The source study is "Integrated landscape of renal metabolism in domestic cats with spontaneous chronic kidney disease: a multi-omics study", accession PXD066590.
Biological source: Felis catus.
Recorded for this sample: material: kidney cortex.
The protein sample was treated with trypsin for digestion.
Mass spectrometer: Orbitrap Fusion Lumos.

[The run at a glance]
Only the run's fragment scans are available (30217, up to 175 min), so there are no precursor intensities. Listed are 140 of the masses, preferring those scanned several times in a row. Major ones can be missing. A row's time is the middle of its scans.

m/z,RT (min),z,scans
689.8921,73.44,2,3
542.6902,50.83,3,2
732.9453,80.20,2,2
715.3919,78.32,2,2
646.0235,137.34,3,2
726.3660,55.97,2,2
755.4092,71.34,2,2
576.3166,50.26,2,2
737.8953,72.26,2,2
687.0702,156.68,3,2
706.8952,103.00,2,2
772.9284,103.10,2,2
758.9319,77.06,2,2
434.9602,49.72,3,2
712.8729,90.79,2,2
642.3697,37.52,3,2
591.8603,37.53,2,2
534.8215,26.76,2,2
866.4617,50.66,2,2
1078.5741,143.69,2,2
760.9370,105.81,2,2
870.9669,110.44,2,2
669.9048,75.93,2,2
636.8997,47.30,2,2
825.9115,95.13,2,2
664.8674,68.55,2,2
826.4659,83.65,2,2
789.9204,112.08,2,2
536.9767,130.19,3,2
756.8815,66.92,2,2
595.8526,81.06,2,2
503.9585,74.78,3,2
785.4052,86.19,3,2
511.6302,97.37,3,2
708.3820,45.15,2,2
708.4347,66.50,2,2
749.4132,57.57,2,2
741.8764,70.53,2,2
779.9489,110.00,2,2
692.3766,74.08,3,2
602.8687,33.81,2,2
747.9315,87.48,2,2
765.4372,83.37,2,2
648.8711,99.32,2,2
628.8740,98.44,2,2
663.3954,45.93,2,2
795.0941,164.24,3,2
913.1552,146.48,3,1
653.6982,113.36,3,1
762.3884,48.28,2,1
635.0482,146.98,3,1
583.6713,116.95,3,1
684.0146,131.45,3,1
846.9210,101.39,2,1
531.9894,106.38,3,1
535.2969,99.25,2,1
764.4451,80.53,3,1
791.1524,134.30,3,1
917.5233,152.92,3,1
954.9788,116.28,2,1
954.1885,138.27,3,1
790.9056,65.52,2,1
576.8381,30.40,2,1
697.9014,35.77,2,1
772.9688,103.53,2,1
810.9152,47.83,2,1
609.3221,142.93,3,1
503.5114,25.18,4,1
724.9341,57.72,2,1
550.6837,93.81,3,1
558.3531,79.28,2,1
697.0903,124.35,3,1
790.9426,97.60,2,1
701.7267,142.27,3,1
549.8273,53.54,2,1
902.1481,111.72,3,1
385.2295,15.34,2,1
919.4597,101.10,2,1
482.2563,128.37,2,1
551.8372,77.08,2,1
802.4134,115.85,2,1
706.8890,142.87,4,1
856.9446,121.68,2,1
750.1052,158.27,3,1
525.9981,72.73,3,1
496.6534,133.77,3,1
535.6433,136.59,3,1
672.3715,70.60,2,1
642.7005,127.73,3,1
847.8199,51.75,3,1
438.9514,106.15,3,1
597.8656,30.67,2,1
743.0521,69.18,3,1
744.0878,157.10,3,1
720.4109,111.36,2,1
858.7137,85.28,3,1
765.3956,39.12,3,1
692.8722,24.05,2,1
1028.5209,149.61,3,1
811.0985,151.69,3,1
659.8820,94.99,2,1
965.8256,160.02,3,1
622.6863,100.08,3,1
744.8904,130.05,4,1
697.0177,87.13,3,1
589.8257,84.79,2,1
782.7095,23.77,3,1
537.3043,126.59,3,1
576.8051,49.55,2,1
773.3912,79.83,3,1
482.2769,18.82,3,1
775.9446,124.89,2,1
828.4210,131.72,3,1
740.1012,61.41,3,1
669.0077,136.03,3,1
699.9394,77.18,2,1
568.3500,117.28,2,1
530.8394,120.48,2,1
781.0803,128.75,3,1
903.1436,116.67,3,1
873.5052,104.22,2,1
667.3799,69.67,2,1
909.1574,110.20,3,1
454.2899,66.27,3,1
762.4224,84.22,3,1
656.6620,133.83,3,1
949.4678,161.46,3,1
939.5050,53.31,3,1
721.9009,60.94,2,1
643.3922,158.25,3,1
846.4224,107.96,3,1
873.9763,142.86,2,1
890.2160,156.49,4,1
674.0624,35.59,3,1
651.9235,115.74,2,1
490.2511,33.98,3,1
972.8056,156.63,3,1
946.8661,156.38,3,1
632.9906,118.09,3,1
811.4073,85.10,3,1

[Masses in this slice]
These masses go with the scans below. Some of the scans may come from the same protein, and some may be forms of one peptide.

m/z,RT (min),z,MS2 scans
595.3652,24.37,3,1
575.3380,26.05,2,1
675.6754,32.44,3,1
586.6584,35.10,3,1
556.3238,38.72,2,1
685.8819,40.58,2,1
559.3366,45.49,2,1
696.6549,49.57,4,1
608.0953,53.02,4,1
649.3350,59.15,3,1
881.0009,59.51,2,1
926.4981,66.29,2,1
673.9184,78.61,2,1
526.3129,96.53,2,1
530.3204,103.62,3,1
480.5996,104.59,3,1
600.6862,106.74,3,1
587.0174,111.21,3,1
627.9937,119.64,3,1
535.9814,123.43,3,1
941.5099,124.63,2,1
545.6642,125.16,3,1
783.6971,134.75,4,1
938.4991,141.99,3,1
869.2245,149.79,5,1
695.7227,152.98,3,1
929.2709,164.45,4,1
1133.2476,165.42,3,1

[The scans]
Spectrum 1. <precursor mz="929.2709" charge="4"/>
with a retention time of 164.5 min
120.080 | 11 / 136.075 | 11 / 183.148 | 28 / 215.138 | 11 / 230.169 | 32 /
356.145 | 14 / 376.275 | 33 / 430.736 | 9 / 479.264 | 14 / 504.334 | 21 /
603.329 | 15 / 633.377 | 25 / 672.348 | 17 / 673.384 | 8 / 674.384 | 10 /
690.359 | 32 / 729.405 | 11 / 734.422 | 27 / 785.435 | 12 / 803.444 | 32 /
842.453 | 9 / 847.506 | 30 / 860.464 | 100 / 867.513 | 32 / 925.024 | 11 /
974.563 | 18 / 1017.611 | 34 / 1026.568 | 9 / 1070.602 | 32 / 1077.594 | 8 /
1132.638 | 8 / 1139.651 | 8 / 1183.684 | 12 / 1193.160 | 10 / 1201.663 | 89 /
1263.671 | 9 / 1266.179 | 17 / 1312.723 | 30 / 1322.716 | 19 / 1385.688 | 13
Putative peptide: [TMT6plex]-NASTSLGPILEPEEVVDK[TMT6plex]LMDGILTEQK[TMT6plex] (confidence 0.99)
Fragment matches:
| m/z | ion |
|---|---|
| 215.138 | internal LT |
| 230.169 | cleaved tag |
| 356.145 | internal EPE |
| 376.275 | y1 |
| 504.334 | y2 |
| 603.329 | b4 |
| 633.377 | y3 |
| 672.348 | b5-H2O |
| 690.359 | b5 |
| 734.422 | y4 |
| 785.435 | b6-H2O |
| 803.444 | b6 |
| 842.453 | b7-H2O |
| 847.506 | y5 |
| 860.464 | b7 |
| 867.513 | y11 2+ |
| 925.024 | y12 2+ |
| 974.563 | y13 2+ |
| 1017.611 | y7 |
| 1070.602 | b9 |
| 1132.638 | y8 |
| 1183.684 | b10 |
| 1193.160 | y17-NH3 2+ |
| 1201.663 | y17 2+ |
| 1263.671 | y9 |
| 1266.179 | y18 2+ |
| 1312.723 | b11 |
| 1322.716 | y19 2+ |

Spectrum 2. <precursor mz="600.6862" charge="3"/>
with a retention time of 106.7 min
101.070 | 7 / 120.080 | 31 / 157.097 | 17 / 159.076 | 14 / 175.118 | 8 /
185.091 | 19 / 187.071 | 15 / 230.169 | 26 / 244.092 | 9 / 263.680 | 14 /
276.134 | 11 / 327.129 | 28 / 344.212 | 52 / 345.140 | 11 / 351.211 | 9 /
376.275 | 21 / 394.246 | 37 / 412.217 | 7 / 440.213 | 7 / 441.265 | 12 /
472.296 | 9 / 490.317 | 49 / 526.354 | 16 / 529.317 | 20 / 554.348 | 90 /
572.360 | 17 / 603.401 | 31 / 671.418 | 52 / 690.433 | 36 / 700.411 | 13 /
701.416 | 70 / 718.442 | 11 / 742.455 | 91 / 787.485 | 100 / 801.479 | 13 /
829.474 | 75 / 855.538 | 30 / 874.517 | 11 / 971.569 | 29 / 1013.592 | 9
Putative peptide: [TMT6plex]-NPLFQPSPSLNK[TMT6plex] (confidence 0.99)
Fragment matches:
| m/z | ion |
|---|---|
| 101.070 | Q immonium |
| 120.080 | F immonium |
| 157.097 | internal PS-CO |
| 185.091 | internal PS |
| 230.169 | cleaved tag |
| 276.134 | internal FQ |
| 344.212 | b1 |
| 376.275 | y1 |
| 394.246 | y5 2+ |
| 412.217 | internal PSLN |
| 441.265 | b2 |
| 490.317 | y2 |
| 526.354 | a3 |
| 554.348 | b3 |
| 603.401 | y3 |
| 690.433 | y4 |
| 701.416 | b4 |
| 787.485 | y5 |
| 801.479 | a5 |
| 829.474 | b5 |
| 874.517 | y6 |
| 971.569 | y7 |

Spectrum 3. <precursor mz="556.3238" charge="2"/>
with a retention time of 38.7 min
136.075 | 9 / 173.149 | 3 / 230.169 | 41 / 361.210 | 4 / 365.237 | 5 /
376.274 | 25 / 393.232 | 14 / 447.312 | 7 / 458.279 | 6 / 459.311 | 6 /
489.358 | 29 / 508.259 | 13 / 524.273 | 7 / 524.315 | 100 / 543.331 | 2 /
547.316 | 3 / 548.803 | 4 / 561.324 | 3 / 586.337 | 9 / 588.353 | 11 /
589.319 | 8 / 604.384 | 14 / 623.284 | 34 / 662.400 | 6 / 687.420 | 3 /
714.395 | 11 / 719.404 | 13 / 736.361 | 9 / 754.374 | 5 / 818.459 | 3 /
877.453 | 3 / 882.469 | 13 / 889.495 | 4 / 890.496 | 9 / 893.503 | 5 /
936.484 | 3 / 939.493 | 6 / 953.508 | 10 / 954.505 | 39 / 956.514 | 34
Putative peptide: none found

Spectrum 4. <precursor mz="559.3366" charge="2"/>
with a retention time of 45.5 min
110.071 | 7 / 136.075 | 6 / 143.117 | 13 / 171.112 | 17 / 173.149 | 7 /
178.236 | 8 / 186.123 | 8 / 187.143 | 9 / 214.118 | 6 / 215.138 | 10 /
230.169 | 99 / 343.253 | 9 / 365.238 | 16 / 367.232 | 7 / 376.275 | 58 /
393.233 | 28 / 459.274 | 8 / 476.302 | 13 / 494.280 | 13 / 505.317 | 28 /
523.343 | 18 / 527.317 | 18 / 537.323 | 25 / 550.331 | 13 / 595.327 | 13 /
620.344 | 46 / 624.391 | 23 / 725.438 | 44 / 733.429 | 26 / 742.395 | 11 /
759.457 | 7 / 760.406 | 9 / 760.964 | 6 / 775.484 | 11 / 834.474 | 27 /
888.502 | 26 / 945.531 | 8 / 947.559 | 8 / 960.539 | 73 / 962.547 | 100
Putative peptide: AVLTIDEK[TMT6plex] (confidence 0.99)
Fragment matches:
| m/z | ion |
|---|---|
| 143.117 | a2 |
| 171.112 | b2 |
| 230.169 | cleaved tag |
| 367.232 | b4-H2O |
| 376.275 | y1 |
| 505.317 | y2 |
| 550.331 | precursor-H2O 2+ |
| 620.344 | y3 |
| 733.429 | y4 |
| 742.395 | b7 |
| 834.474 | y5 |
| 947.559 | y6 |

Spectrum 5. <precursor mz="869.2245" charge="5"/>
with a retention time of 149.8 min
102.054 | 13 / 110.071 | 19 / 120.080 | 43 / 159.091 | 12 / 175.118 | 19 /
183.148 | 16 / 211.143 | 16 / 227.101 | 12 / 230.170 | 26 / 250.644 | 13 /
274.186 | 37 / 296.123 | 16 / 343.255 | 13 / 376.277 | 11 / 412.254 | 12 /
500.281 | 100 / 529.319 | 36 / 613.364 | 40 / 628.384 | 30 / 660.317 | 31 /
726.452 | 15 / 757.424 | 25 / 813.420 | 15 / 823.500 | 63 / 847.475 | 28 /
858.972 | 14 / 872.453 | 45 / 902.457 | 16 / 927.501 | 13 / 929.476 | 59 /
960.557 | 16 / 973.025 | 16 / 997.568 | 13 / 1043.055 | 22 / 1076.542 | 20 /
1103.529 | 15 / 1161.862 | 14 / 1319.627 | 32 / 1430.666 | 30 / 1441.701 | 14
Putative peptide: [TMT6plex]-LGEVEDGFNEIMLEAVDLHHHQNNDEESSPLLPEVR with an M+1 precursor (confidence 0.90)
Fragment matches:
| m/z | ion |
|---|---|
| 102.054 | E immonium |
| 110.071 | H immonium |
| 120.080 | F immonium |
| 175.118 | y1 |
| 183.148 | internal PL-CO |
| 211.143 | internal PL |
| 227.101 | internal PE |
| 230.170 | cleaved tag |
| 250.644 | y4 2+ |
| 274.186 | y2 |
| 343.255 | b1 |
| 412.254 | y7 2+ |
| 500.281 | y4 |
| 529.319 | b3 |
| 613.364 | y5 |
| 628.384 | b4 |
| 726.452 | y6 |
| 757.424 | b5 |
| 823.500 | y7 |
| 872.453 | b6 |
| 929.476 | b7 |
| 997.568 | y9 |
| 1076.542 | b8 |
| 1319.627 | b10 |

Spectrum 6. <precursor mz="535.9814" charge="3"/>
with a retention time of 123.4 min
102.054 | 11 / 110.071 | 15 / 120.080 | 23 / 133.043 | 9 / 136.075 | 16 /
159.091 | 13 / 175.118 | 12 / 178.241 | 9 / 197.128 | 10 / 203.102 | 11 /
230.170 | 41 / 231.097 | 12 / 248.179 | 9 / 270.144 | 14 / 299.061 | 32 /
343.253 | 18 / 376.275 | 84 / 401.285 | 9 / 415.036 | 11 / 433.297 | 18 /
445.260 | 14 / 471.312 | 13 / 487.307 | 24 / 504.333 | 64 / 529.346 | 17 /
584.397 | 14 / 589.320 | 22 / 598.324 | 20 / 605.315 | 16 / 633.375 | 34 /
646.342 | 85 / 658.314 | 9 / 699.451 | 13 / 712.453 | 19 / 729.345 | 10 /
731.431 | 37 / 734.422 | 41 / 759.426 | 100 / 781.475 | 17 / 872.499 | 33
Compared with scan 1, this peptide measures about 2108.13 Da lighter. Shared peaks include scan 1's y1, y2, y3 and y4.
Putative peptide: [TMT6plex]-LMDGILTEQK[TMT6plex] (confidence 0.99)
Fragment matches:
| m/z | ion |
|---|---|
| 102.054 | E immonium |
| 203.102 | internal TE-CO |
| 230.170 | cleaved tag |
| 231.097 | internal TE |
| 343.253 | b1 |
| 376.275 | y1 |
| 487.307 | y2-NH3 |
| 504.333 | y2 |
| 589.320 | b3 |
| 633.375 | y3 |
| 646.342 | b4 |
| 731.431 | a5 |
| 734.422 | y4 |
| 759.426 | b5 |

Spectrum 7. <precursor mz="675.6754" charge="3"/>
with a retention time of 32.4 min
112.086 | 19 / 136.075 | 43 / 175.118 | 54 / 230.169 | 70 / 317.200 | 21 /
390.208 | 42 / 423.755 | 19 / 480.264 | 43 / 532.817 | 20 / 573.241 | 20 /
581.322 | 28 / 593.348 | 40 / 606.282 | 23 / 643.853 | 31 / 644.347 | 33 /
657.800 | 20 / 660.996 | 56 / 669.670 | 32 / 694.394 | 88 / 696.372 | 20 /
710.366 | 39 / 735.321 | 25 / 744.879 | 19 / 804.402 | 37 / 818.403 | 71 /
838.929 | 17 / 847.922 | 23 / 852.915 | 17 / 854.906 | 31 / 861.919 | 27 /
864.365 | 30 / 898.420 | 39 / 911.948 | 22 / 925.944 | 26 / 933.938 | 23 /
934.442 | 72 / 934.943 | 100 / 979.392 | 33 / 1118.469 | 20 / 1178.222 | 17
Putative peptide: [TMT6plex]-SYLTPVRDEESESQR (confidence 0.99)
Fragment matches:
| m/z | ion |
|---|---|
| 112.086 | R-NH3 immonium |
| 136.075 | Y immonium |
| 175.118 | y1 |
| 230.169 | cleaved tag |
| 317.200 | b1 |
| 390.208 | y3 |
| 480.264 | b2 |
| 581.322 | b8 2+ |
| 593.348 | b3 |
| 606.282 | y5 |
| 657.800 | y11-NH3 2+ |
| 669.670 | precursor-H2O 3+ |
| 694.394 | b4 |
| 710.366 | b10 2+ |
| 735.321 | y6 |
| 744.879 | b11-H2O 2+ |
| 818.403 | b12 2+ |
| 852.915 | b13-H2O 2+ |
| 854.906 | y14 2+ |
| 861.919 | b13 2+ |
| 864.365 | y7 |
| 925.944 | b14 2+ |
| 979.392 | y8 |
| 1118.469 | y9-NH3 |

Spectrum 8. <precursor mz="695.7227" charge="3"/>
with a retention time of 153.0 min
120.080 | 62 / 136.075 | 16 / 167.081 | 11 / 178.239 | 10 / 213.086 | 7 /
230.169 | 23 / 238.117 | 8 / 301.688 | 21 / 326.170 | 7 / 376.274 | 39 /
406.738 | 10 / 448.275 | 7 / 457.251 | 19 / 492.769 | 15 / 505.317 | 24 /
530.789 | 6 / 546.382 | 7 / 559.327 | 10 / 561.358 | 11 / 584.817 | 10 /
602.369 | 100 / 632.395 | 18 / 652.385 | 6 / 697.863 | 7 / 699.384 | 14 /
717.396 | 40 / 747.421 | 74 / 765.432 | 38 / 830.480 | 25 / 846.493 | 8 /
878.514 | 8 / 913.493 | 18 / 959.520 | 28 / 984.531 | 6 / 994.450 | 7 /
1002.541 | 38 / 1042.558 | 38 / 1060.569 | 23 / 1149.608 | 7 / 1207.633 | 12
Putative peptide: [TMT6plex]-SLEGTLETFLYPEK[TMT6plex] (confidence 0.99)
Fragment matches:
| m/z | ion |
|---|---|
| 120.080 | F immonium |
| 136.075 | Y immonium |
| 230.169 | cleaved tag |
| 301.688 | y3 2+ |
| 376.274 | y1 |
| 505.317 | y2 |
| 559.327 | b3 |
| 602.369 | y3 |
| 699.384 | b5-H2O |
| 717.396 | b5 |
| 747.421 | y4-H2O |
| 765.432 | y4 |
| 830.480 | b6 |
| 878.514 | y5 |
| 959.520 | b7 |
| 1042.558 | b8-H2O |
| 1060.569 | b8 |
| 1207.633 | b9 |

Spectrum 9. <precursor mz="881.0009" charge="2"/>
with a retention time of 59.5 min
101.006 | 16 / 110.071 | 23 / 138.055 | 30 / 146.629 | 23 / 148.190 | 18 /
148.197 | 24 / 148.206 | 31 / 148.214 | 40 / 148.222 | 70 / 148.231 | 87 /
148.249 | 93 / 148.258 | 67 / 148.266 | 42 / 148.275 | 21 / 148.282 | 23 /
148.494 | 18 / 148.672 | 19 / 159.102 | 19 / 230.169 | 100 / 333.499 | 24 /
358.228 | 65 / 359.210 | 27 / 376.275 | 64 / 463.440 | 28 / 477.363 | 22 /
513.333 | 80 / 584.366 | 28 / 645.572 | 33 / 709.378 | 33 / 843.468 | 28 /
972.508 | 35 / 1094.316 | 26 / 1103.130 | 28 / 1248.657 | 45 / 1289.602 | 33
Putative peptide: [TMT6plex]-QISEGVEYIHK[TMT6plex] (confidence 0.99)
Fragment matches:
| m/z | ion |
|---|---|
| 110.071 | H immonium |
| 230.169 | cleaved tag |
| 358.228 | b1 |
| 376.275 | y1 |
| 513.333 | y2 |
| 843.468 | b6 |
| 972.508 | b7 |
| 1248.657 | b9 |

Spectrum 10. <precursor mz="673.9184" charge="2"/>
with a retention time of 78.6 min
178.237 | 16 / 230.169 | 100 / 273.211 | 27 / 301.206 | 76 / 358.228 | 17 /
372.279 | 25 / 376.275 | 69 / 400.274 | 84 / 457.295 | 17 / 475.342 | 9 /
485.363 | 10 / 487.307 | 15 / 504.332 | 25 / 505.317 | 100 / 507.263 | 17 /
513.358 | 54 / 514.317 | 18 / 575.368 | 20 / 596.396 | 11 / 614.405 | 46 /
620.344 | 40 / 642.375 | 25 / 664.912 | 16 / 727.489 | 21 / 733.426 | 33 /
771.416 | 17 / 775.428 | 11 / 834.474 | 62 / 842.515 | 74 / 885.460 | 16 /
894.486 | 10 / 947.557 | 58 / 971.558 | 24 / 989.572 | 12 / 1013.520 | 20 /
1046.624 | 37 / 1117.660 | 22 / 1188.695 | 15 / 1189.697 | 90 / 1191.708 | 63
Relative to scan 4, the neutral mass is about 229.16 Da heavier. Recurring here: that scan's y1, y2, y3, y4, y5 and y6. Moved by the same mass: that scan's b2 to 400.274, b7 to 971.558.
Putative peptide: [TMT6plex]-AVLTIDEK[TMT6plex] (confidence 0.99)
Fragment matches:
| m/z | ion |
|---|---|
| 230.169 | cleaved tag |
| 273.211 | a1 |
| 301.206 | b1 |
| 372.279 | a2 |
| 376.275 | y1 |
| 400.274 | b2 |
| 485.363 | a3 |
| 487.307 | y2-H2O |
| 505.317 | y2 |
| 513.358 | b3 |
| 596.396 | b4-H2O |
| 614.405 | b4 |
| 620.344 | y3 |
| 664.912 | precursor-H2O 2+ |
| 727.489 | b5 |
| 733.426 | y4 |
| 834.474 | y5 |
| 842.515 | b6 |
| 947.557 | y6 |
| 971.558 | b7 |
| 1046.624 | y7 |

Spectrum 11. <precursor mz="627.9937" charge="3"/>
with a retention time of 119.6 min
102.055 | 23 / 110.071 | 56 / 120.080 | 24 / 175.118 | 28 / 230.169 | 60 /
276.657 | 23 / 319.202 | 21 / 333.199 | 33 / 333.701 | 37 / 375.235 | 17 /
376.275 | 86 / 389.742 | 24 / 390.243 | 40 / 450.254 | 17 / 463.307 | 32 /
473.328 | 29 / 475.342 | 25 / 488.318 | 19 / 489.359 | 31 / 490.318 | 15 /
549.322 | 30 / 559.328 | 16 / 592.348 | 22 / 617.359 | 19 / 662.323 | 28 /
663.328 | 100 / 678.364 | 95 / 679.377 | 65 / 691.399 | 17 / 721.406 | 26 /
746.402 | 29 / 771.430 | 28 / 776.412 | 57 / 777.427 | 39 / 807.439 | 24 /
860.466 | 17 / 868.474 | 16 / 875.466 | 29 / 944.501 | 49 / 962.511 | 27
Putative peptide: [TMT6plex]-GYVEVTEEEELLSR (confidence 0.99)
Fragment matches:
| m/z | ion |
|---|---|
| 102.055 | E immonium |
| 175.118 | y1 |
| 230.169 | cleaved tag |
| 375.235 | y3 |
| 450.254 | b2 |
| 488.318 | y4 |
| 549.322 | b3 |
| 617.359 | y5 |
| 678.364 | b4 |
| 746.402 | y6 |
| 777.427 | b5 |
| 860.466 | b6-H2O |

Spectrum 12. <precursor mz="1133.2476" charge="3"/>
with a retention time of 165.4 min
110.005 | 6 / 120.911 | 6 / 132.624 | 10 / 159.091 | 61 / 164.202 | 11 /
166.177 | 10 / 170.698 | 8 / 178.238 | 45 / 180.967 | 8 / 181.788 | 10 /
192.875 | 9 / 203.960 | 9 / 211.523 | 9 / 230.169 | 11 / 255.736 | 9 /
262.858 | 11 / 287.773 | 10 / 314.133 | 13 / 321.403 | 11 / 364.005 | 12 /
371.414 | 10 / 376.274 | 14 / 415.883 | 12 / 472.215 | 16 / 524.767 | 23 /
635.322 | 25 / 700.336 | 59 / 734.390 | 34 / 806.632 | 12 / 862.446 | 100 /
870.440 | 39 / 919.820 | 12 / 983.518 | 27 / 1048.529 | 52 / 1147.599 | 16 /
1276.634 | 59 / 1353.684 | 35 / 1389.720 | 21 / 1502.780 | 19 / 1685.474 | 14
Putative peptide: [TMT6plex]-EEFVQWVELLPDTQTPSWLGLPNNAER (confidence 0.90)
Fragment matches:
| m/z | ion |
|---|---|
| 159.091 | W immonium |
| 230.169 | cleaved tag |
| 314.133 | internal PDT |
| 472.215 | y4-NH3 |
| 635.322 | b3 |
| 700.336 | y6 |
| 734.390 | b4 |
| 862.446 | b5 |
| 870.440 | y8 |
| 983.518 | y9 |
| 1048.529 | b6 |
| 1147.599 | b7 |
| 1276.634 | b8 |
| 1353.684 | y12 |
| 1389.720 | b9 |

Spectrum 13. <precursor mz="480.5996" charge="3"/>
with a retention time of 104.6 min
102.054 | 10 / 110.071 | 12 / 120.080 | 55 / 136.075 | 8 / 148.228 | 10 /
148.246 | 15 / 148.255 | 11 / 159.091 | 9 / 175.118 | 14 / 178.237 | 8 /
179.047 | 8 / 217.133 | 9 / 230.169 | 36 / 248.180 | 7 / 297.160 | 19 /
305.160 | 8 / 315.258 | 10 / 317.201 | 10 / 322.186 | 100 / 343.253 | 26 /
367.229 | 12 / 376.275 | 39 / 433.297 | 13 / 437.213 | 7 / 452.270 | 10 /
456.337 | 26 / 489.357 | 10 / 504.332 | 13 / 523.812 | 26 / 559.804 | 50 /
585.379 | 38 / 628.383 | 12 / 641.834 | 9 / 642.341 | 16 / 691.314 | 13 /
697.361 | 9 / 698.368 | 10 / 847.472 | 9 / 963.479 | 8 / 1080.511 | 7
Putative peptide: [TMT6plex]-ILEFDRDFR (confidence 0.99)
Fragment matches:
| m/z | ion |
|---|---|
| 102.054 | E immonium |
| 120.080 | F immonium |
| 175.118 | y1 |
| 230.169 | cleaved tag |
| 297.160 | y4 2+ |
| 305.160 | y2-NH3 |
| 315.258 | a1 |
| 322.186 | y2 |
| 343.253 | b1 |
| 437.213 | y3 |
| 456.337 | b2 |
| 559.804 | b7 2+ |
| 585.379 | b3 |
| 691.314 | y5-NH3 |
| 847.472 | b5 |
| 1080.511 | y8-NH3 |

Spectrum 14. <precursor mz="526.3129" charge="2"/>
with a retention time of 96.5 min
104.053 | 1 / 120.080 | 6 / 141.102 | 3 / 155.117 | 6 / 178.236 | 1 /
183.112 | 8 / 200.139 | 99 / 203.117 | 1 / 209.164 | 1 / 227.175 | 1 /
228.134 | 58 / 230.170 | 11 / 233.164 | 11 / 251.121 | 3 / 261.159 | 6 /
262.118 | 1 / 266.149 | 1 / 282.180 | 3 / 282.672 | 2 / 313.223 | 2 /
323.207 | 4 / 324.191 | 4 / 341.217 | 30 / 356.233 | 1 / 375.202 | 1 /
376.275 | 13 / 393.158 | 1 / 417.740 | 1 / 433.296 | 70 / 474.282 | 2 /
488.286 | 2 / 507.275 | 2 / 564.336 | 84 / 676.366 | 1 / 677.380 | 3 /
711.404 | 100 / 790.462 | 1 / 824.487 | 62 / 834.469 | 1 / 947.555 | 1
Putative peptide: NILFMGK[TMT6plex] (confidence 0.99)
Fragment matches:
| m/z | ion |
|---|---|
| 104.053 | M immonium |
| 120.080 | F immonium |
| 200.139 | a2 |
| 227.175 | internal IL |
| 228.134 | b2 |
| 230.170 | cleaved tag |
| 233.164 | internal LF-CO |
| 261.159 | internal LF |
| 313.223 | a3 |
| 323.207 | b3-H2O |
| 324.191 | b3-NH3 |
| 341.217 | b3 |
| 376.275 | y1 |
| 433.296 | y2 |
| 488.286 | b4 |
| 564.336 | y3 |
| 711.404 | y4 |
| 824.487 | y5 |

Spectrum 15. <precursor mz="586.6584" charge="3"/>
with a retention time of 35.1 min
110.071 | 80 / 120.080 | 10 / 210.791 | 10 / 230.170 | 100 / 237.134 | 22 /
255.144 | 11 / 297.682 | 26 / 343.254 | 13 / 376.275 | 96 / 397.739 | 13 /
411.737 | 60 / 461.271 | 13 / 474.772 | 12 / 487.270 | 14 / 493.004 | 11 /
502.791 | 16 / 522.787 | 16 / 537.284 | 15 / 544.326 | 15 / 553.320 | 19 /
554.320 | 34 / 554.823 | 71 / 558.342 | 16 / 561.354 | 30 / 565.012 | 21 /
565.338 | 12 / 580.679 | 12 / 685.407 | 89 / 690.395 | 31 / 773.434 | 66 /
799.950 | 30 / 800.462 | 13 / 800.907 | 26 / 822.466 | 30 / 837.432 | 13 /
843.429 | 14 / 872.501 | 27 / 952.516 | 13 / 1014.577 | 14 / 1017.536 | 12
Putative peptide: [TMT6plex]-LQDVHVM[Oxidation]EGQK[TMT6plex] (confidence 0.99)
Fragment matches:
| m/z | ion |
|---|---|
| 110.071 | H immonium |
| 230.170 | cleaved tag |
| 237.134 | internal VH |
| 343.254 | b1 |
| 376.275 | y1 |
| 411.737 | b5 2+ |
| 461.271 | b6 2+ |
| 537.284 | y7 2+ |
| 544.326 | y3-NH3 |
| 558.342 | a3 |
| 561.354 | y3 |
| 685.407 | b4 |
| 690.395 | y4 |
| 773.434 | y5-CH4SO |
| 822.466 | b5 |
| 837.432 | y5 |
| 872.501 | y6-CH4SO |

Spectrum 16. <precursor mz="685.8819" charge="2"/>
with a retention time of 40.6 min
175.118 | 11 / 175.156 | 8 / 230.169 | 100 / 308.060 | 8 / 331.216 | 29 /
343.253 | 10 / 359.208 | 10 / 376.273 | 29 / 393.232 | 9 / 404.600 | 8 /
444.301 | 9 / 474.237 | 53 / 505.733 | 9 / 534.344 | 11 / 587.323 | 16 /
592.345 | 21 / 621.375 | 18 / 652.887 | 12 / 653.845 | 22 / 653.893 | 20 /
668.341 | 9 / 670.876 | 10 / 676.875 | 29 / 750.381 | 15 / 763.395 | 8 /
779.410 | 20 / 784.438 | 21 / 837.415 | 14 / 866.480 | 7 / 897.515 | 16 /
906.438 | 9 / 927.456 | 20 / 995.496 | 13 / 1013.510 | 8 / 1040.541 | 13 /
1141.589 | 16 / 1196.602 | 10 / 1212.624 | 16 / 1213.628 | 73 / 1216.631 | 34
Putative peptide: [TMT6plex]-EDIYSSAK[TMT6plex] (confidence 0.99)
Fragment matches:
| m/z | ion |
|---|---|
| 230.169 | cleaved tag |
| 331.216 | a1 |
| 359.208 | b1 |
| 376.273 | y1 |
| 474.237 | b2 |
| 534.344 | y3 |
| 587.323 | b3 |
| 621.375 | y4 |
| 676.875 | precursor-H2O 2+ |
| 750.381 | b4 |
| 784.438 | y5 |
| 837.415 | b5 |
| 897.515 | y6 |
| 906.438 | b6-H2O |
| 995.496 | b7 |

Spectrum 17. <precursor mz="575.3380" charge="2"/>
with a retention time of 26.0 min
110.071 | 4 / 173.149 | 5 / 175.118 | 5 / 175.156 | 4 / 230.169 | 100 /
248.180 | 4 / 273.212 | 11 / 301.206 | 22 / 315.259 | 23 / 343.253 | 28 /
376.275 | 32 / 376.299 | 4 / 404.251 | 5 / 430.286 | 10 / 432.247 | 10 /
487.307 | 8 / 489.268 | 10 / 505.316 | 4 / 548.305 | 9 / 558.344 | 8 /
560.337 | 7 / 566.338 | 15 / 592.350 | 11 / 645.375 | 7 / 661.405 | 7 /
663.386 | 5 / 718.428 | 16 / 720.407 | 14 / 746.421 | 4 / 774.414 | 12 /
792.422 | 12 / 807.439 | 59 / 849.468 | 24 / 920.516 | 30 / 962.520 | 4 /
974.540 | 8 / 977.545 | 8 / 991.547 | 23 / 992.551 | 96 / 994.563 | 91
Putative peptide: [TMT6plex]-AMGSPTK[TMT6plex] (confidence 0.95)
Fragment matches:
| m/z | ion |
|---|---|
| 230.169 | cleaved tag |
| 273.212 | a1 |
| 301.206 | b1 |
| 376.275 | y1 |
| 404.251 | a2 |
| 432.247 | b2 |
| 489.268 | b3 |
| 566.338 | precursor-H2O 2+ |
| 661.405 | y4 |
| 718.428 | y5 |
| 849.468 | y6 |
Likely also present: [TMT6plex]-ISGASEK[TMT6plex] [z=2] - b2 430.286, b3 487.307, y2 505.316, b4 558.344, y3 592.350, b5 645.375, y4 663.386, y5 720.407, b6 774.414, y6 807.439

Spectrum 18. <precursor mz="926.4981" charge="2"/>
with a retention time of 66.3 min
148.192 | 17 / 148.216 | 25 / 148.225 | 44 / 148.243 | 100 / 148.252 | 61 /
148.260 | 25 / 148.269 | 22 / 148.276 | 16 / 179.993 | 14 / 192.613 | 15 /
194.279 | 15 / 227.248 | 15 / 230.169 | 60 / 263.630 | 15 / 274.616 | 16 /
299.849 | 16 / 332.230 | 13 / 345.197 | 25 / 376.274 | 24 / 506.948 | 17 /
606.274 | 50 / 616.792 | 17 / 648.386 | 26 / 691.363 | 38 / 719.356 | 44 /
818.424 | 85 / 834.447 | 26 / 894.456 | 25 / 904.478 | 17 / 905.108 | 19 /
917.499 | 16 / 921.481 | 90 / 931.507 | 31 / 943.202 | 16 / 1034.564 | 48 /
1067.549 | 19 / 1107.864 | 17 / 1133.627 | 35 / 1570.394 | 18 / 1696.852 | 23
Putative peptide: [TMT6plex]-DTC[Carbamidomethyl]IVISGESGAGK[TMT6plex] (confidence 0.99)
Fragment matches:
| m/z | ion |
|---|---|
| 230.169 | cleaved tag |
| 345.197 | b1 |
| 376.274 | y1 |
| 606.274 | b3 |
| 648.386 | y5 |
| 691.363 | a4 |
| 719.356 | b4 |
| 818.424 | b5 |
| 834.447 | y7 |
| 921.481 | y8 |
| 931.507 | b6 |
| 1034.564 | y9 |
| 1133.627 | y10 |

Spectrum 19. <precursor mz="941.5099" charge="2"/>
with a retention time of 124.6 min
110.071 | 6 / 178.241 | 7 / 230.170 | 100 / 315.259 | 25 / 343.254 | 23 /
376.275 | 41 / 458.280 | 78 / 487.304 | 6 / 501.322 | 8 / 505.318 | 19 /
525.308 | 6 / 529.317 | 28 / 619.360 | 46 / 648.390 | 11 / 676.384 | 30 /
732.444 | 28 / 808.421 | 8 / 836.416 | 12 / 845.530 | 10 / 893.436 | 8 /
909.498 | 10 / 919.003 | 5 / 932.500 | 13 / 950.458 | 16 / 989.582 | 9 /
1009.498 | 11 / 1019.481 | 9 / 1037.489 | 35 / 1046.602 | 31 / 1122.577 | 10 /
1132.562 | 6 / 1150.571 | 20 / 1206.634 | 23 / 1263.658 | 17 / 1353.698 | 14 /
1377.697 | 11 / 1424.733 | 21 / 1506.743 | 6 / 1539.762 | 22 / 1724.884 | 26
Putative peptide: [TMT6plex]-IDAFC[Carbamidomethyl]GGSIINEK[TMT6plex] (confidence 0.99)
Fragment matches:
| m/z | ion |
|---|---|
| 230.170 | cleaved tag |
| 315.259 | a1 |
| 343.254 | b1 |
| 376.275 | y1 |
| 458.280 | b2 |
| 487.304 | y2-H2O |
| 501.322 | a3 |
| 505.318 | y2 |
| 529.317 | b3 |
| 619.360 | y3 |
| 648.390 | a4 |
| 676.384 | b4 |
| 732.444 | y4 |
| 808.421 | a5 |
| 836.416 | b5 |
| 845.530 | y5 |
| 893.436 | b6 |
| 932.500 | precursor-H2O 2+ |
| 950.458 | b7 |
| 989.582 | y7 |
| 1009.498 | a8 |
| 1019.481 | b8-H2O |
| 1037.489 | b8 |
| 1046.602 | y8 |
| 1122.577 | a9 |
| 1132.562 | b9-H2O |
| 1150.571 | b9 |
| 1206.634 | y9 |
| 1263.658 | b10 |
| 1353.698 | y10 |
| 1377.697 | b11 |
| 1424.733 | y11 |
| 1506.743 | b12 |
| 1539.762 | y12 |

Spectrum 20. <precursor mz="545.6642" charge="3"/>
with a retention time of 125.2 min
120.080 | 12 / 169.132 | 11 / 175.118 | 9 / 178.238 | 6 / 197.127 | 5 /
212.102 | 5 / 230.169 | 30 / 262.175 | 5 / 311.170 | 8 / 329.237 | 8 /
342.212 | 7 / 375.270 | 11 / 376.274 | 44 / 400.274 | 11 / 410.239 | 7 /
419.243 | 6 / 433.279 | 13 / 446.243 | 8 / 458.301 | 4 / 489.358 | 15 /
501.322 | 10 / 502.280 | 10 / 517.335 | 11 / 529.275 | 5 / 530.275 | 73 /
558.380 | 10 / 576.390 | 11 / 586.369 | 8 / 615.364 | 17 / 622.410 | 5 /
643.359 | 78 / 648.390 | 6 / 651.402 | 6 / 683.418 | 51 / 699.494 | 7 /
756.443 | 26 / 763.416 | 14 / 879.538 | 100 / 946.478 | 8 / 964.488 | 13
Putative peptide: [TMT6plex]-DGQILPVPNVVVR (confidence 0.99)
Fragment matches:
| m/z | ion |
|---|---|
| 169.132 | internal PV-CO |
| 175.118 | y1 |
| 197.127 | internal PV |
| 212.102 | internal PN |
| 230.169 | cleaved tag |
| 311.170 | internal VPN |
| 342.212 | y6 2+ |
| 410.239 | internal VPNV |
| 502.280 | a3 |
| 530.275 | b3 |
| 586.369 | y5 |
| 615.364 | a4 |
| 643.359 | b4 |
| 683.418 | y6 |
| 756.443 | b5 |
| 879.538 | y8 |

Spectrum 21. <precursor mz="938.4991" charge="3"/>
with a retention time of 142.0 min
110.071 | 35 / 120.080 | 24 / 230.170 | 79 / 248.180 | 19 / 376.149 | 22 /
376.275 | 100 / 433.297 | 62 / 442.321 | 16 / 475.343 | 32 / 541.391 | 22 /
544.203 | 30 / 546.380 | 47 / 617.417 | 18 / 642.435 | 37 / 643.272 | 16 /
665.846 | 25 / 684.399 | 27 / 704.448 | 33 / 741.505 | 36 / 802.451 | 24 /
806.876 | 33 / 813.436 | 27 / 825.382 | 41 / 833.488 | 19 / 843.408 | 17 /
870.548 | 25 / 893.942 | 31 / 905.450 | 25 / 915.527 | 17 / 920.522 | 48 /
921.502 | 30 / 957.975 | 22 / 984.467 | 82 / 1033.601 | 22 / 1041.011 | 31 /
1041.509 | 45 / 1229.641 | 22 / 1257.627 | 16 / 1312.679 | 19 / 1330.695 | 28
Putative peptide: [TMT6plex]-VLVTVEEDDTILEESVENHGK[TMT6plex] (confidence 0.99)
Fragment matches:
| m/z | ion |
|---|---|
| 110.071 | H immonium |
| 230.170 | cleaved tag |
| 376.275 | y1 |
| 433.297 | y2 |
| 442.321 | b2 |
| 541.391 | b3 |
| 642.435 | b4 |
| 684.399 | y4 |
| 741.505 | b5 |
| 813.436 | y5 |
| 870.548 | b6 |
| 1229.641 | b9 |
| 1257.627 | y9 |
| 1312.679 | b10-H2O |
| 1330.695 | b10 |

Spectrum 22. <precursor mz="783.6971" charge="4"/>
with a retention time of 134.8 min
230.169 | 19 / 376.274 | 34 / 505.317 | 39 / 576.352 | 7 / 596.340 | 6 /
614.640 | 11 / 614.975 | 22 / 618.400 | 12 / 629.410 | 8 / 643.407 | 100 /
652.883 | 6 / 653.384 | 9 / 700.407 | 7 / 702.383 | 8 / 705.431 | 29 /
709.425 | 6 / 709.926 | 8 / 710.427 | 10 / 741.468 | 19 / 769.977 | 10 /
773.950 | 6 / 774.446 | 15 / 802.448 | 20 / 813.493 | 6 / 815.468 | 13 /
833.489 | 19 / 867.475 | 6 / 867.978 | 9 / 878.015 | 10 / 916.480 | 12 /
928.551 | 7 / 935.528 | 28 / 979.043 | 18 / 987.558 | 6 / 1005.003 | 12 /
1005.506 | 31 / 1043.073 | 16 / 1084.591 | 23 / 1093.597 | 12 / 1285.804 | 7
Putative peptide: [TMT6plex]-ETLELLK[TMT6plex]PVGSEDSQTLQSLEK[TMT6plex] (confidence 0.99)
Fragment matches:
| m/z | ion |
|---|---|
| 230.169 | cleaved tag |
| 376.274 | y1 |
| 505.317 | y2 |
| 618.400 | y3 |
| 643.407 | b7 2+ |
| 702.383 | b4 |
| 705.431 | y4 |
| 741.468 | b9 2+ |
| 769.977 | b10 2+ |
| 813.493 | b11 2+ |
| 815.468 | b5 |
| 833.489 | y5 |
| 878.015 | b12 2+ |
| 928.551 | b6 |
| 935.528 | b13 2+ |
| 979.043 | b14 2+ |
| 1043.073 | b15 2+ |
| 1084.591 | b16-H2O 2+ |
| 1093.597 | b16 2+ |
| 1285.804 | b7 |

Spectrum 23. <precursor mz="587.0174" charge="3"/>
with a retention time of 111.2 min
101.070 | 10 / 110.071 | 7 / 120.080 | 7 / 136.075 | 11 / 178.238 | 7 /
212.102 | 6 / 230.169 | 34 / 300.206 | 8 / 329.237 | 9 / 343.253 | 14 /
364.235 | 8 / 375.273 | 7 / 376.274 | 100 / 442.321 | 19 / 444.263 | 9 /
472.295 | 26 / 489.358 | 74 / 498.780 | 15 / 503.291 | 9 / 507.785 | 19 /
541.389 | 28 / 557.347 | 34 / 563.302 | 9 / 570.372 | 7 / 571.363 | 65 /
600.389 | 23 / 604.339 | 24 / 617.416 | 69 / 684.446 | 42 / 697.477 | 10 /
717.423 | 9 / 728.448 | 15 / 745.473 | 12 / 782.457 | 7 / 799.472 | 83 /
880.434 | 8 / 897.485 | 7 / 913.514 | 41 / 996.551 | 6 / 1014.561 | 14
Putative peptide: [TMT6plex]-IEVLDNTQQLK[TMT6plex] (confidence 0.99)
Fragment matches:
| m/z | ion |
|---|---|
| 101.070 | Q immonium |
| 230.169 | cleaved tag |
| 343.253 | b1 |
| 376.274 | y1 |
| 472.295 | b2 |
| 489.358 | y2 |
| 571.363 | b3 |
| 600.389 | y3-NH3 |
| 617.416 | y3 |
| 684.446 | b4 |
| 728.448 | y4-NH3 |
| 745.473 | y4 |
| 799.472 | b5 |
| 913.514 | b6 |
| 996.551 | b7-H2O |
| 1014.561 | b7 |

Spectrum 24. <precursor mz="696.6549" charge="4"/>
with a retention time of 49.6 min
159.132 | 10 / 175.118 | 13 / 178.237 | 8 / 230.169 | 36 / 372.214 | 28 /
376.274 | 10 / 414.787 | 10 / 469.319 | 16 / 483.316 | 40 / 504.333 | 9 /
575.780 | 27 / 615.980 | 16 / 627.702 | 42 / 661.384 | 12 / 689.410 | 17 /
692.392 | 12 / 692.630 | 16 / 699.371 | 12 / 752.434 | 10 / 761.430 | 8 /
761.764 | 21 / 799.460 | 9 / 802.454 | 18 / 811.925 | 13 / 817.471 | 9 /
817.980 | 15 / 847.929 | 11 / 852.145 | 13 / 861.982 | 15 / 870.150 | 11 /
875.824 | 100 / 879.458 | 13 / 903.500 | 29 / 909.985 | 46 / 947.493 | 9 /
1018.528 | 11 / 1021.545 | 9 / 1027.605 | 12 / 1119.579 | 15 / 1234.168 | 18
Putative peptide: [TMT6plex]-ALGK[TMT6plex]HPVSC[Carbamidomethyl]K[TMT6plex]DTPGFIVNR (confidence 0.99)
Fragment matches:
| m/z | ion |
|---|---|
| 175.118 | y1 |
| 230.169 | cleaved tag |
| 414.787 | b4 2+ |
| 483.316 | b5 2+ |
| 627.702 | b11 3+ |
| 661.384 | b12 3+ |
| 692.392 | precursor-NH3 4+ |
| 761.764 | b15 3+ |
| 799.460 | b16 3+ |
| 802.454 | y7 |
| 811.925 | y12 2+ |
| 903.500 | y8 |
| 909.985 | y14 2+ |
| 1018.528 | y9 |

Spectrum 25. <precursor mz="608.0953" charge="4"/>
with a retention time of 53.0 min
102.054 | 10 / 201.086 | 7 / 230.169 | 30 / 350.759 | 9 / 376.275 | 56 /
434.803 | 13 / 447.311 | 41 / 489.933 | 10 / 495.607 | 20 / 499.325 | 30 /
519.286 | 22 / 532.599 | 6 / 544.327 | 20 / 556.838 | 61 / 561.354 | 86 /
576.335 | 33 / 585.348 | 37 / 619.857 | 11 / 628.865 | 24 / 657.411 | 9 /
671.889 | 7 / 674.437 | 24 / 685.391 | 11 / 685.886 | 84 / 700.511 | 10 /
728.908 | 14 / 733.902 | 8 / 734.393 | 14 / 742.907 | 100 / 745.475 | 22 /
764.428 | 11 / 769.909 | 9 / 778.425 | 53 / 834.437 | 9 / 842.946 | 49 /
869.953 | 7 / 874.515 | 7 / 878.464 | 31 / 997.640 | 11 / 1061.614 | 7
Putative peptide: [TMT6plex]-K[TMT6plex]LPAEN[Deamidated]GSNNAEALNAK[TMT6plex] (confidence 0.99)
Fragment matches:
| m/z | ion |
|---|---|
| 102.054 | E immonium |
| 201.086 | internal AE |
| 230.169 | cleaved tag |
| 350.759 | b2 2+ |
| 376.275 | y1 |
| 434.803 | b4 2+ |
| 447.311 | y2 |
| 499.325 | b5 2+ |
| 544.327 | y3-NH3 |
| 556.838 | b6 2+ |
| 561.354 | y3 |
| 585.348 | b7 2+ |
| 619.857 | b8-H2O 2+ |
| 628.865 | b8 2+ |
| 657.411 | y4-NH3 |
| 674.437 | y4 |
| 685.886 | b9 2+ |
| 700.511 | b2 |
| 733.902 | b10-H2O 2+ |
| 734.393 | b10-NH3 2+ |
| 742.907 | b10 2+ |
| 745.475 | y5 |
| 769.909 | b11-NH3 2+ |
| 778.425 | b11 2+ |
| 834.437 | b12-NH3 2+ |
| 842.946 | b12 2+ |
| 869.953 | b13-NH3 2+ |
| 874.515 | y6 |
| 878.464 | b13 2+ |
| 997.640 | b5 |

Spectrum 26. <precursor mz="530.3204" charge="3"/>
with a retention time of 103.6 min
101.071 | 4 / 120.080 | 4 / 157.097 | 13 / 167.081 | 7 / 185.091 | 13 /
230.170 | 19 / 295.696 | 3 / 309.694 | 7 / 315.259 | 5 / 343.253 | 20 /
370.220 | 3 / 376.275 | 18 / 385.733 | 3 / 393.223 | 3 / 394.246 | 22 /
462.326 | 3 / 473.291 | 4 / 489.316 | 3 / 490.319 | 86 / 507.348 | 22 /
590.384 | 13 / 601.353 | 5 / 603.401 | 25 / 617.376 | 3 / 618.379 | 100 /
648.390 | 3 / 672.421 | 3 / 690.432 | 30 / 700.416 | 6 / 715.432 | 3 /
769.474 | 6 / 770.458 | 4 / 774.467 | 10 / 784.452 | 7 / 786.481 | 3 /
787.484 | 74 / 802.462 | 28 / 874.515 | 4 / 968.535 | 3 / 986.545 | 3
Relative to scan 2, the neutral mass is about 211.10 Da lighter. Recurring here: scan 2's y1, y3, y4, y5, y5 2+ and y6. Moved by the same mass: scan 2's b3 to 343.253 (b1 here), b4 to 490.319 (b2 here), b5 to 618.379 (b3 here).
Putative peptide: [TMT6plex]-LFQPSPSLNK[TMT6plex] (confidence 0.99)
Fragment matches:
| m/z | ion |
|---|---|
| 101.071 | Q immonium |
| 120.080 | F immonium |
| 157.097 | internal PS-CO |
| 167.081 | internal PS-H2O |
| 185.091 | internal PS |
| 230.170 | cleaved tag |
| 315.259 | a1 |
| 343.253 | b1 |
| 376.275 | y1 |
| 385.733 | y5-NH3 2+ |
| 394.246 | y5 2+ |
| 462.326 | a2 |
| 473.291 | y2-NH3 |
| 490.319 | b2 |
| 590.384 | a3 |
| 601.353 | b3-NH3 |
| 603.401 | y3 |
| 618.379 | b3 |
| 672.421 | y4-H2O |
| 690.432 | y4 |
| 715.432 | b4 |
| 769.474 | y5-H2O |
| 770.458 | y5-NH3 |
| 774.467 | a5 |
| 784.452 | b5-H2O |
| 787.484 | y5 |
| 802.462 | b5 |
| 874.515 | y6 |
| 968.535 | b7-H2O |
| 986.545 | b7 |

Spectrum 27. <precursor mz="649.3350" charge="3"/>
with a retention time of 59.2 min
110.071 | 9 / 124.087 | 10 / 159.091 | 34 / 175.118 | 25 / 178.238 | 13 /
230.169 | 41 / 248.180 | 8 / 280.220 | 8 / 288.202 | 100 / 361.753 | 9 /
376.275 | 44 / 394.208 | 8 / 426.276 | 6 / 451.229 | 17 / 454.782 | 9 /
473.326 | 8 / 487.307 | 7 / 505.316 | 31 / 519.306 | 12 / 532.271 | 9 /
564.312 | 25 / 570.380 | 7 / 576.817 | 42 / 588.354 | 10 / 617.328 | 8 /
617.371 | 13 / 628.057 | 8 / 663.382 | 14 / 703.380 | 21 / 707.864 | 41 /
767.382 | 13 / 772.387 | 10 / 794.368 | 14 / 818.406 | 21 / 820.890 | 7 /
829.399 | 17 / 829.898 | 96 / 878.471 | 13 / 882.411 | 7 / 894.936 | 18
Putative peptide: [TMT6plex]-K[TMT6plex]YTGEDFDEDLR (confidence 0.99)
Fragment matches:
| m/z | ion |
|---|---|
| 175.118 | y1 |
| 230.169 | cleaved tag |
| 288.202 | y2 |
| 426.276 | b3 2+ |
| 454.782 | b4 2+ |
| 519.306 | b5 2+ |
| 532.271 | y4 |
| 576.817 | b6 2+ |
| 707.864 | b8 2+ |
| 772.387 | b9 2+ |
| 794.368 | y6 |
| 820.890 | b10-H2O 2+ |
| 829.898 | b10 2+ |

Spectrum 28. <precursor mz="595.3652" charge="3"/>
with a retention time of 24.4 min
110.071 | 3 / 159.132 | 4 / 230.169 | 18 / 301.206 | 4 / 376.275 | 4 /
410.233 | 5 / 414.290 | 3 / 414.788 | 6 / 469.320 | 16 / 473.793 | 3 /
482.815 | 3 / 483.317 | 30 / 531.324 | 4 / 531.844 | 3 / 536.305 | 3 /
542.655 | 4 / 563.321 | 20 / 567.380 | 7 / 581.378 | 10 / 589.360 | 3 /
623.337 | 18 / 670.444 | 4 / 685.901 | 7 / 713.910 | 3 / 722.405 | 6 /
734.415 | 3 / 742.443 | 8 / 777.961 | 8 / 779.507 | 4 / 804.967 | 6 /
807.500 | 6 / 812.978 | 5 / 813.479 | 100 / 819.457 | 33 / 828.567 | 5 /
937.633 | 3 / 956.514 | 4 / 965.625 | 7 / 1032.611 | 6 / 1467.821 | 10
Against scan 24, the neutral mass is about 999.52 Da lighter. The peaks in common include that scan's b4 2+ and b5 2+. Shifted by that mass, divided by the ion's charge: that scan's y14 2+ to 410.233 (y5 2+ here).
Putative peptide: [TMT6plex]-ALGK[TMT6plex]HPVSC[Carbamidomethyl]K[TMT6plex] (confidence 0.99)
Fragment matches:
| m/z | ion |
|---|---|
| 110.071 | H immonium |
| 230.169 | cleaved tag |
| 301.206 | b1 |
| 376.275 | y1 |
| 410.233 | y5 2+ |
| 414.290 | b2 |
| 414.788 | b4 2+ |
| 483.317 | b5 2+ |
| 531.844 | b6 2+ |
| 536.305 | y2 |
| 581.378 | b7 2+ |
| 589.360 | precursor-H2O 3+ |
| 623.337 | y3 |
| 685.901 | y8 2+ |
| 722.405 | y4 |
| 742.443 | y9 2+ |
| 819.457 | y5 |
| 828.567 | b4 |
| 937.633 | a5 |
| 956.514 | y6 |
| 965.625 | b5 |

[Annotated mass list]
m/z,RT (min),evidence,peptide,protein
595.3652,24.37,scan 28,[TMT6plex]-ALGK[TMT6plex]HPVSC[Carbamidomethyl]K[TMT6plex],HADH
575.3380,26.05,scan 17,[TMT6plex]-AMGSPTK[TMT6plex],NANS
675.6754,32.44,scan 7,[TMT6plex]-SYLTPVRDEESESQR,PPP1R12A
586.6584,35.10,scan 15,[TMT6plex]-LQDVHVM[Oxidation]EGQK[TMT6plex],MYLK
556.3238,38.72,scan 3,not assigned,-
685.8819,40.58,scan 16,[TMT6plex]-EDIYSSAK[TMT6plex],HSD17B11
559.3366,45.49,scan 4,AVLTIDEK[TMT6plex],SERPINA4
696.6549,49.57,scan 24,[TMT6plex]-ALGK[TMT6plex]HPVSC[Carbamidomethyl]K[TMT6plex]DTPGFIVNR,HADH
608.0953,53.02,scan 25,[TMT6plex]-K[TMT6plex]LPAEN[Deamidated]GSNNAEALNAK[TMT6plex],MYLK
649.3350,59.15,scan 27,[TMT6plex]-K[TMT6plex]YTGEDFDEDLR,DYNC1H1
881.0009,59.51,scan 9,[TMT6plex]-QISEGVEYIHK[TMT6plex],MYLK
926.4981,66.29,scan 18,[TMT6plex]-DTC[Carbamidomethyl]IVISGESGAGK[TMT6plex],MYO1E
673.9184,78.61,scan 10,[TMT6plex]-AVLTIDEK[TMT6plex],SERPINA4
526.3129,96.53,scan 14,NILFMGK[TMT6plex],SERPINA4
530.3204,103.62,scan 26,[TMT6plex]-LFQPSPSLNK[TMT6plex],HADH
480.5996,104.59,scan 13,[TMT6plex]-ILEFDRDFR,MYO1E
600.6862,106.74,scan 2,[TMT6plex]-NPLFQPSPSLNK[TMT6plex],HADH
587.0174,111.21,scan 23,[TMT6plex]-IEVLDNTQQLK[TMT6plex],PAH
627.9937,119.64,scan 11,[TMT6plex]-GYVEVTEEEELLSR,CES2
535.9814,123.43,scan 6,[TMT6plex]-LMDGILTEQK[TMT6plex],HSD17B11
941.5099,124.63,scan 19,[TMT6plex]-IDAFC[Carbamidomethyl]GGSIINEK[TMT6plex],F9
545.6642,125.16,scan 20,[TMT6plex]-DGQILPVPNVVVR,RCC2
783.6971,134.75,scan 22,[TMT6plex]-ETLELLK[TMT6plex]PVGSEDSQTLQSLEK[TMT6plex],NES
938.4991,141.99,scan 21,[TMT6plex]-VLVTVEEDDTILEESVENHGK[TMT6plex],NANS
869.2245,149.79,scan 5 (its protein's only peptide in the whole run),[TMT6plex]-LGEVEDGFNEIMLEAVDLHHHQNNDEESSPLLPEVR with an M+1 precursor,IL32 (rests on one peptide)
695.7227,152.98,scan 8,[TMT6plex]-SLEGTLETFLYPEK[TMT6plex],NES
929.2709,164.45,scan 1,[TMT6plex]-NASTSLGPILEPEEVVDK[TMT6plex]LMDGILTEQK[TMT6plex],HSD17B11
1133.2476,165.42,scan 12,[TMT6plex]-EEFVQWVELLPDTQTPSWLGLPNNAER,DYNC1H1

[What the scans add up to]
- Scans 1, 6 and 16: 3 peptides of Estradiol 17-beta-dehydrogenase 11 (HSD17B11, A0ABI7YRL8). These scans cover residues 98-105 and 228-255 of its 309 residues.
- Scans 2, 24, 26 and 28: 4 peptides of 3-hydroxyacyl-CoA dehydrogenase (HADH, A0ABI7YC58). These scans cover residues 203-221 and 284-295 of its 314 residues.
- Scans 4, 10 and 14: 2 peptides of Serpin domain-containing protein (SERPINA4, A0ABI7Y024). These scans cover residues 427-434 and 472-478 of its 500 residues.
- Scans 8 and 22: 2 peptides of IF rod domain-containing protein (NES, A0ABI7WPZ5). These scans cover residues 618-639 and 647-660 of its 1628 residues.
- Scans 9, 15 and 25: 3 peptides of Myosin light chain kinase, smooth muscle (MYLK, A0ABI7XTJ0). These scans cover residues 1001-1017, 1235-1245 and 1699-1709 of its 2047 residues.
- Scans 12 and 27: 2 peptides of AAA+ ATPase domain-containing protein (DYNC1H1, A0ABI7XU61). These scans cover residues 2966-2977 and 4303-4329 of its 4447 residues.
- Scans 13 and 18: 2 peptides of Unconventional myosin-Id (MYO1E, A0ABI7Y7B4). These scans cover residues 151-164 and 552-560 of its 1062 residues.
- Scans 17 and 21: 2 peptides of AFP-like domain-containing protein (NANS, A0ABI7WSV0). These scans cover residues 272-278 and 335-355 of its 359 residues.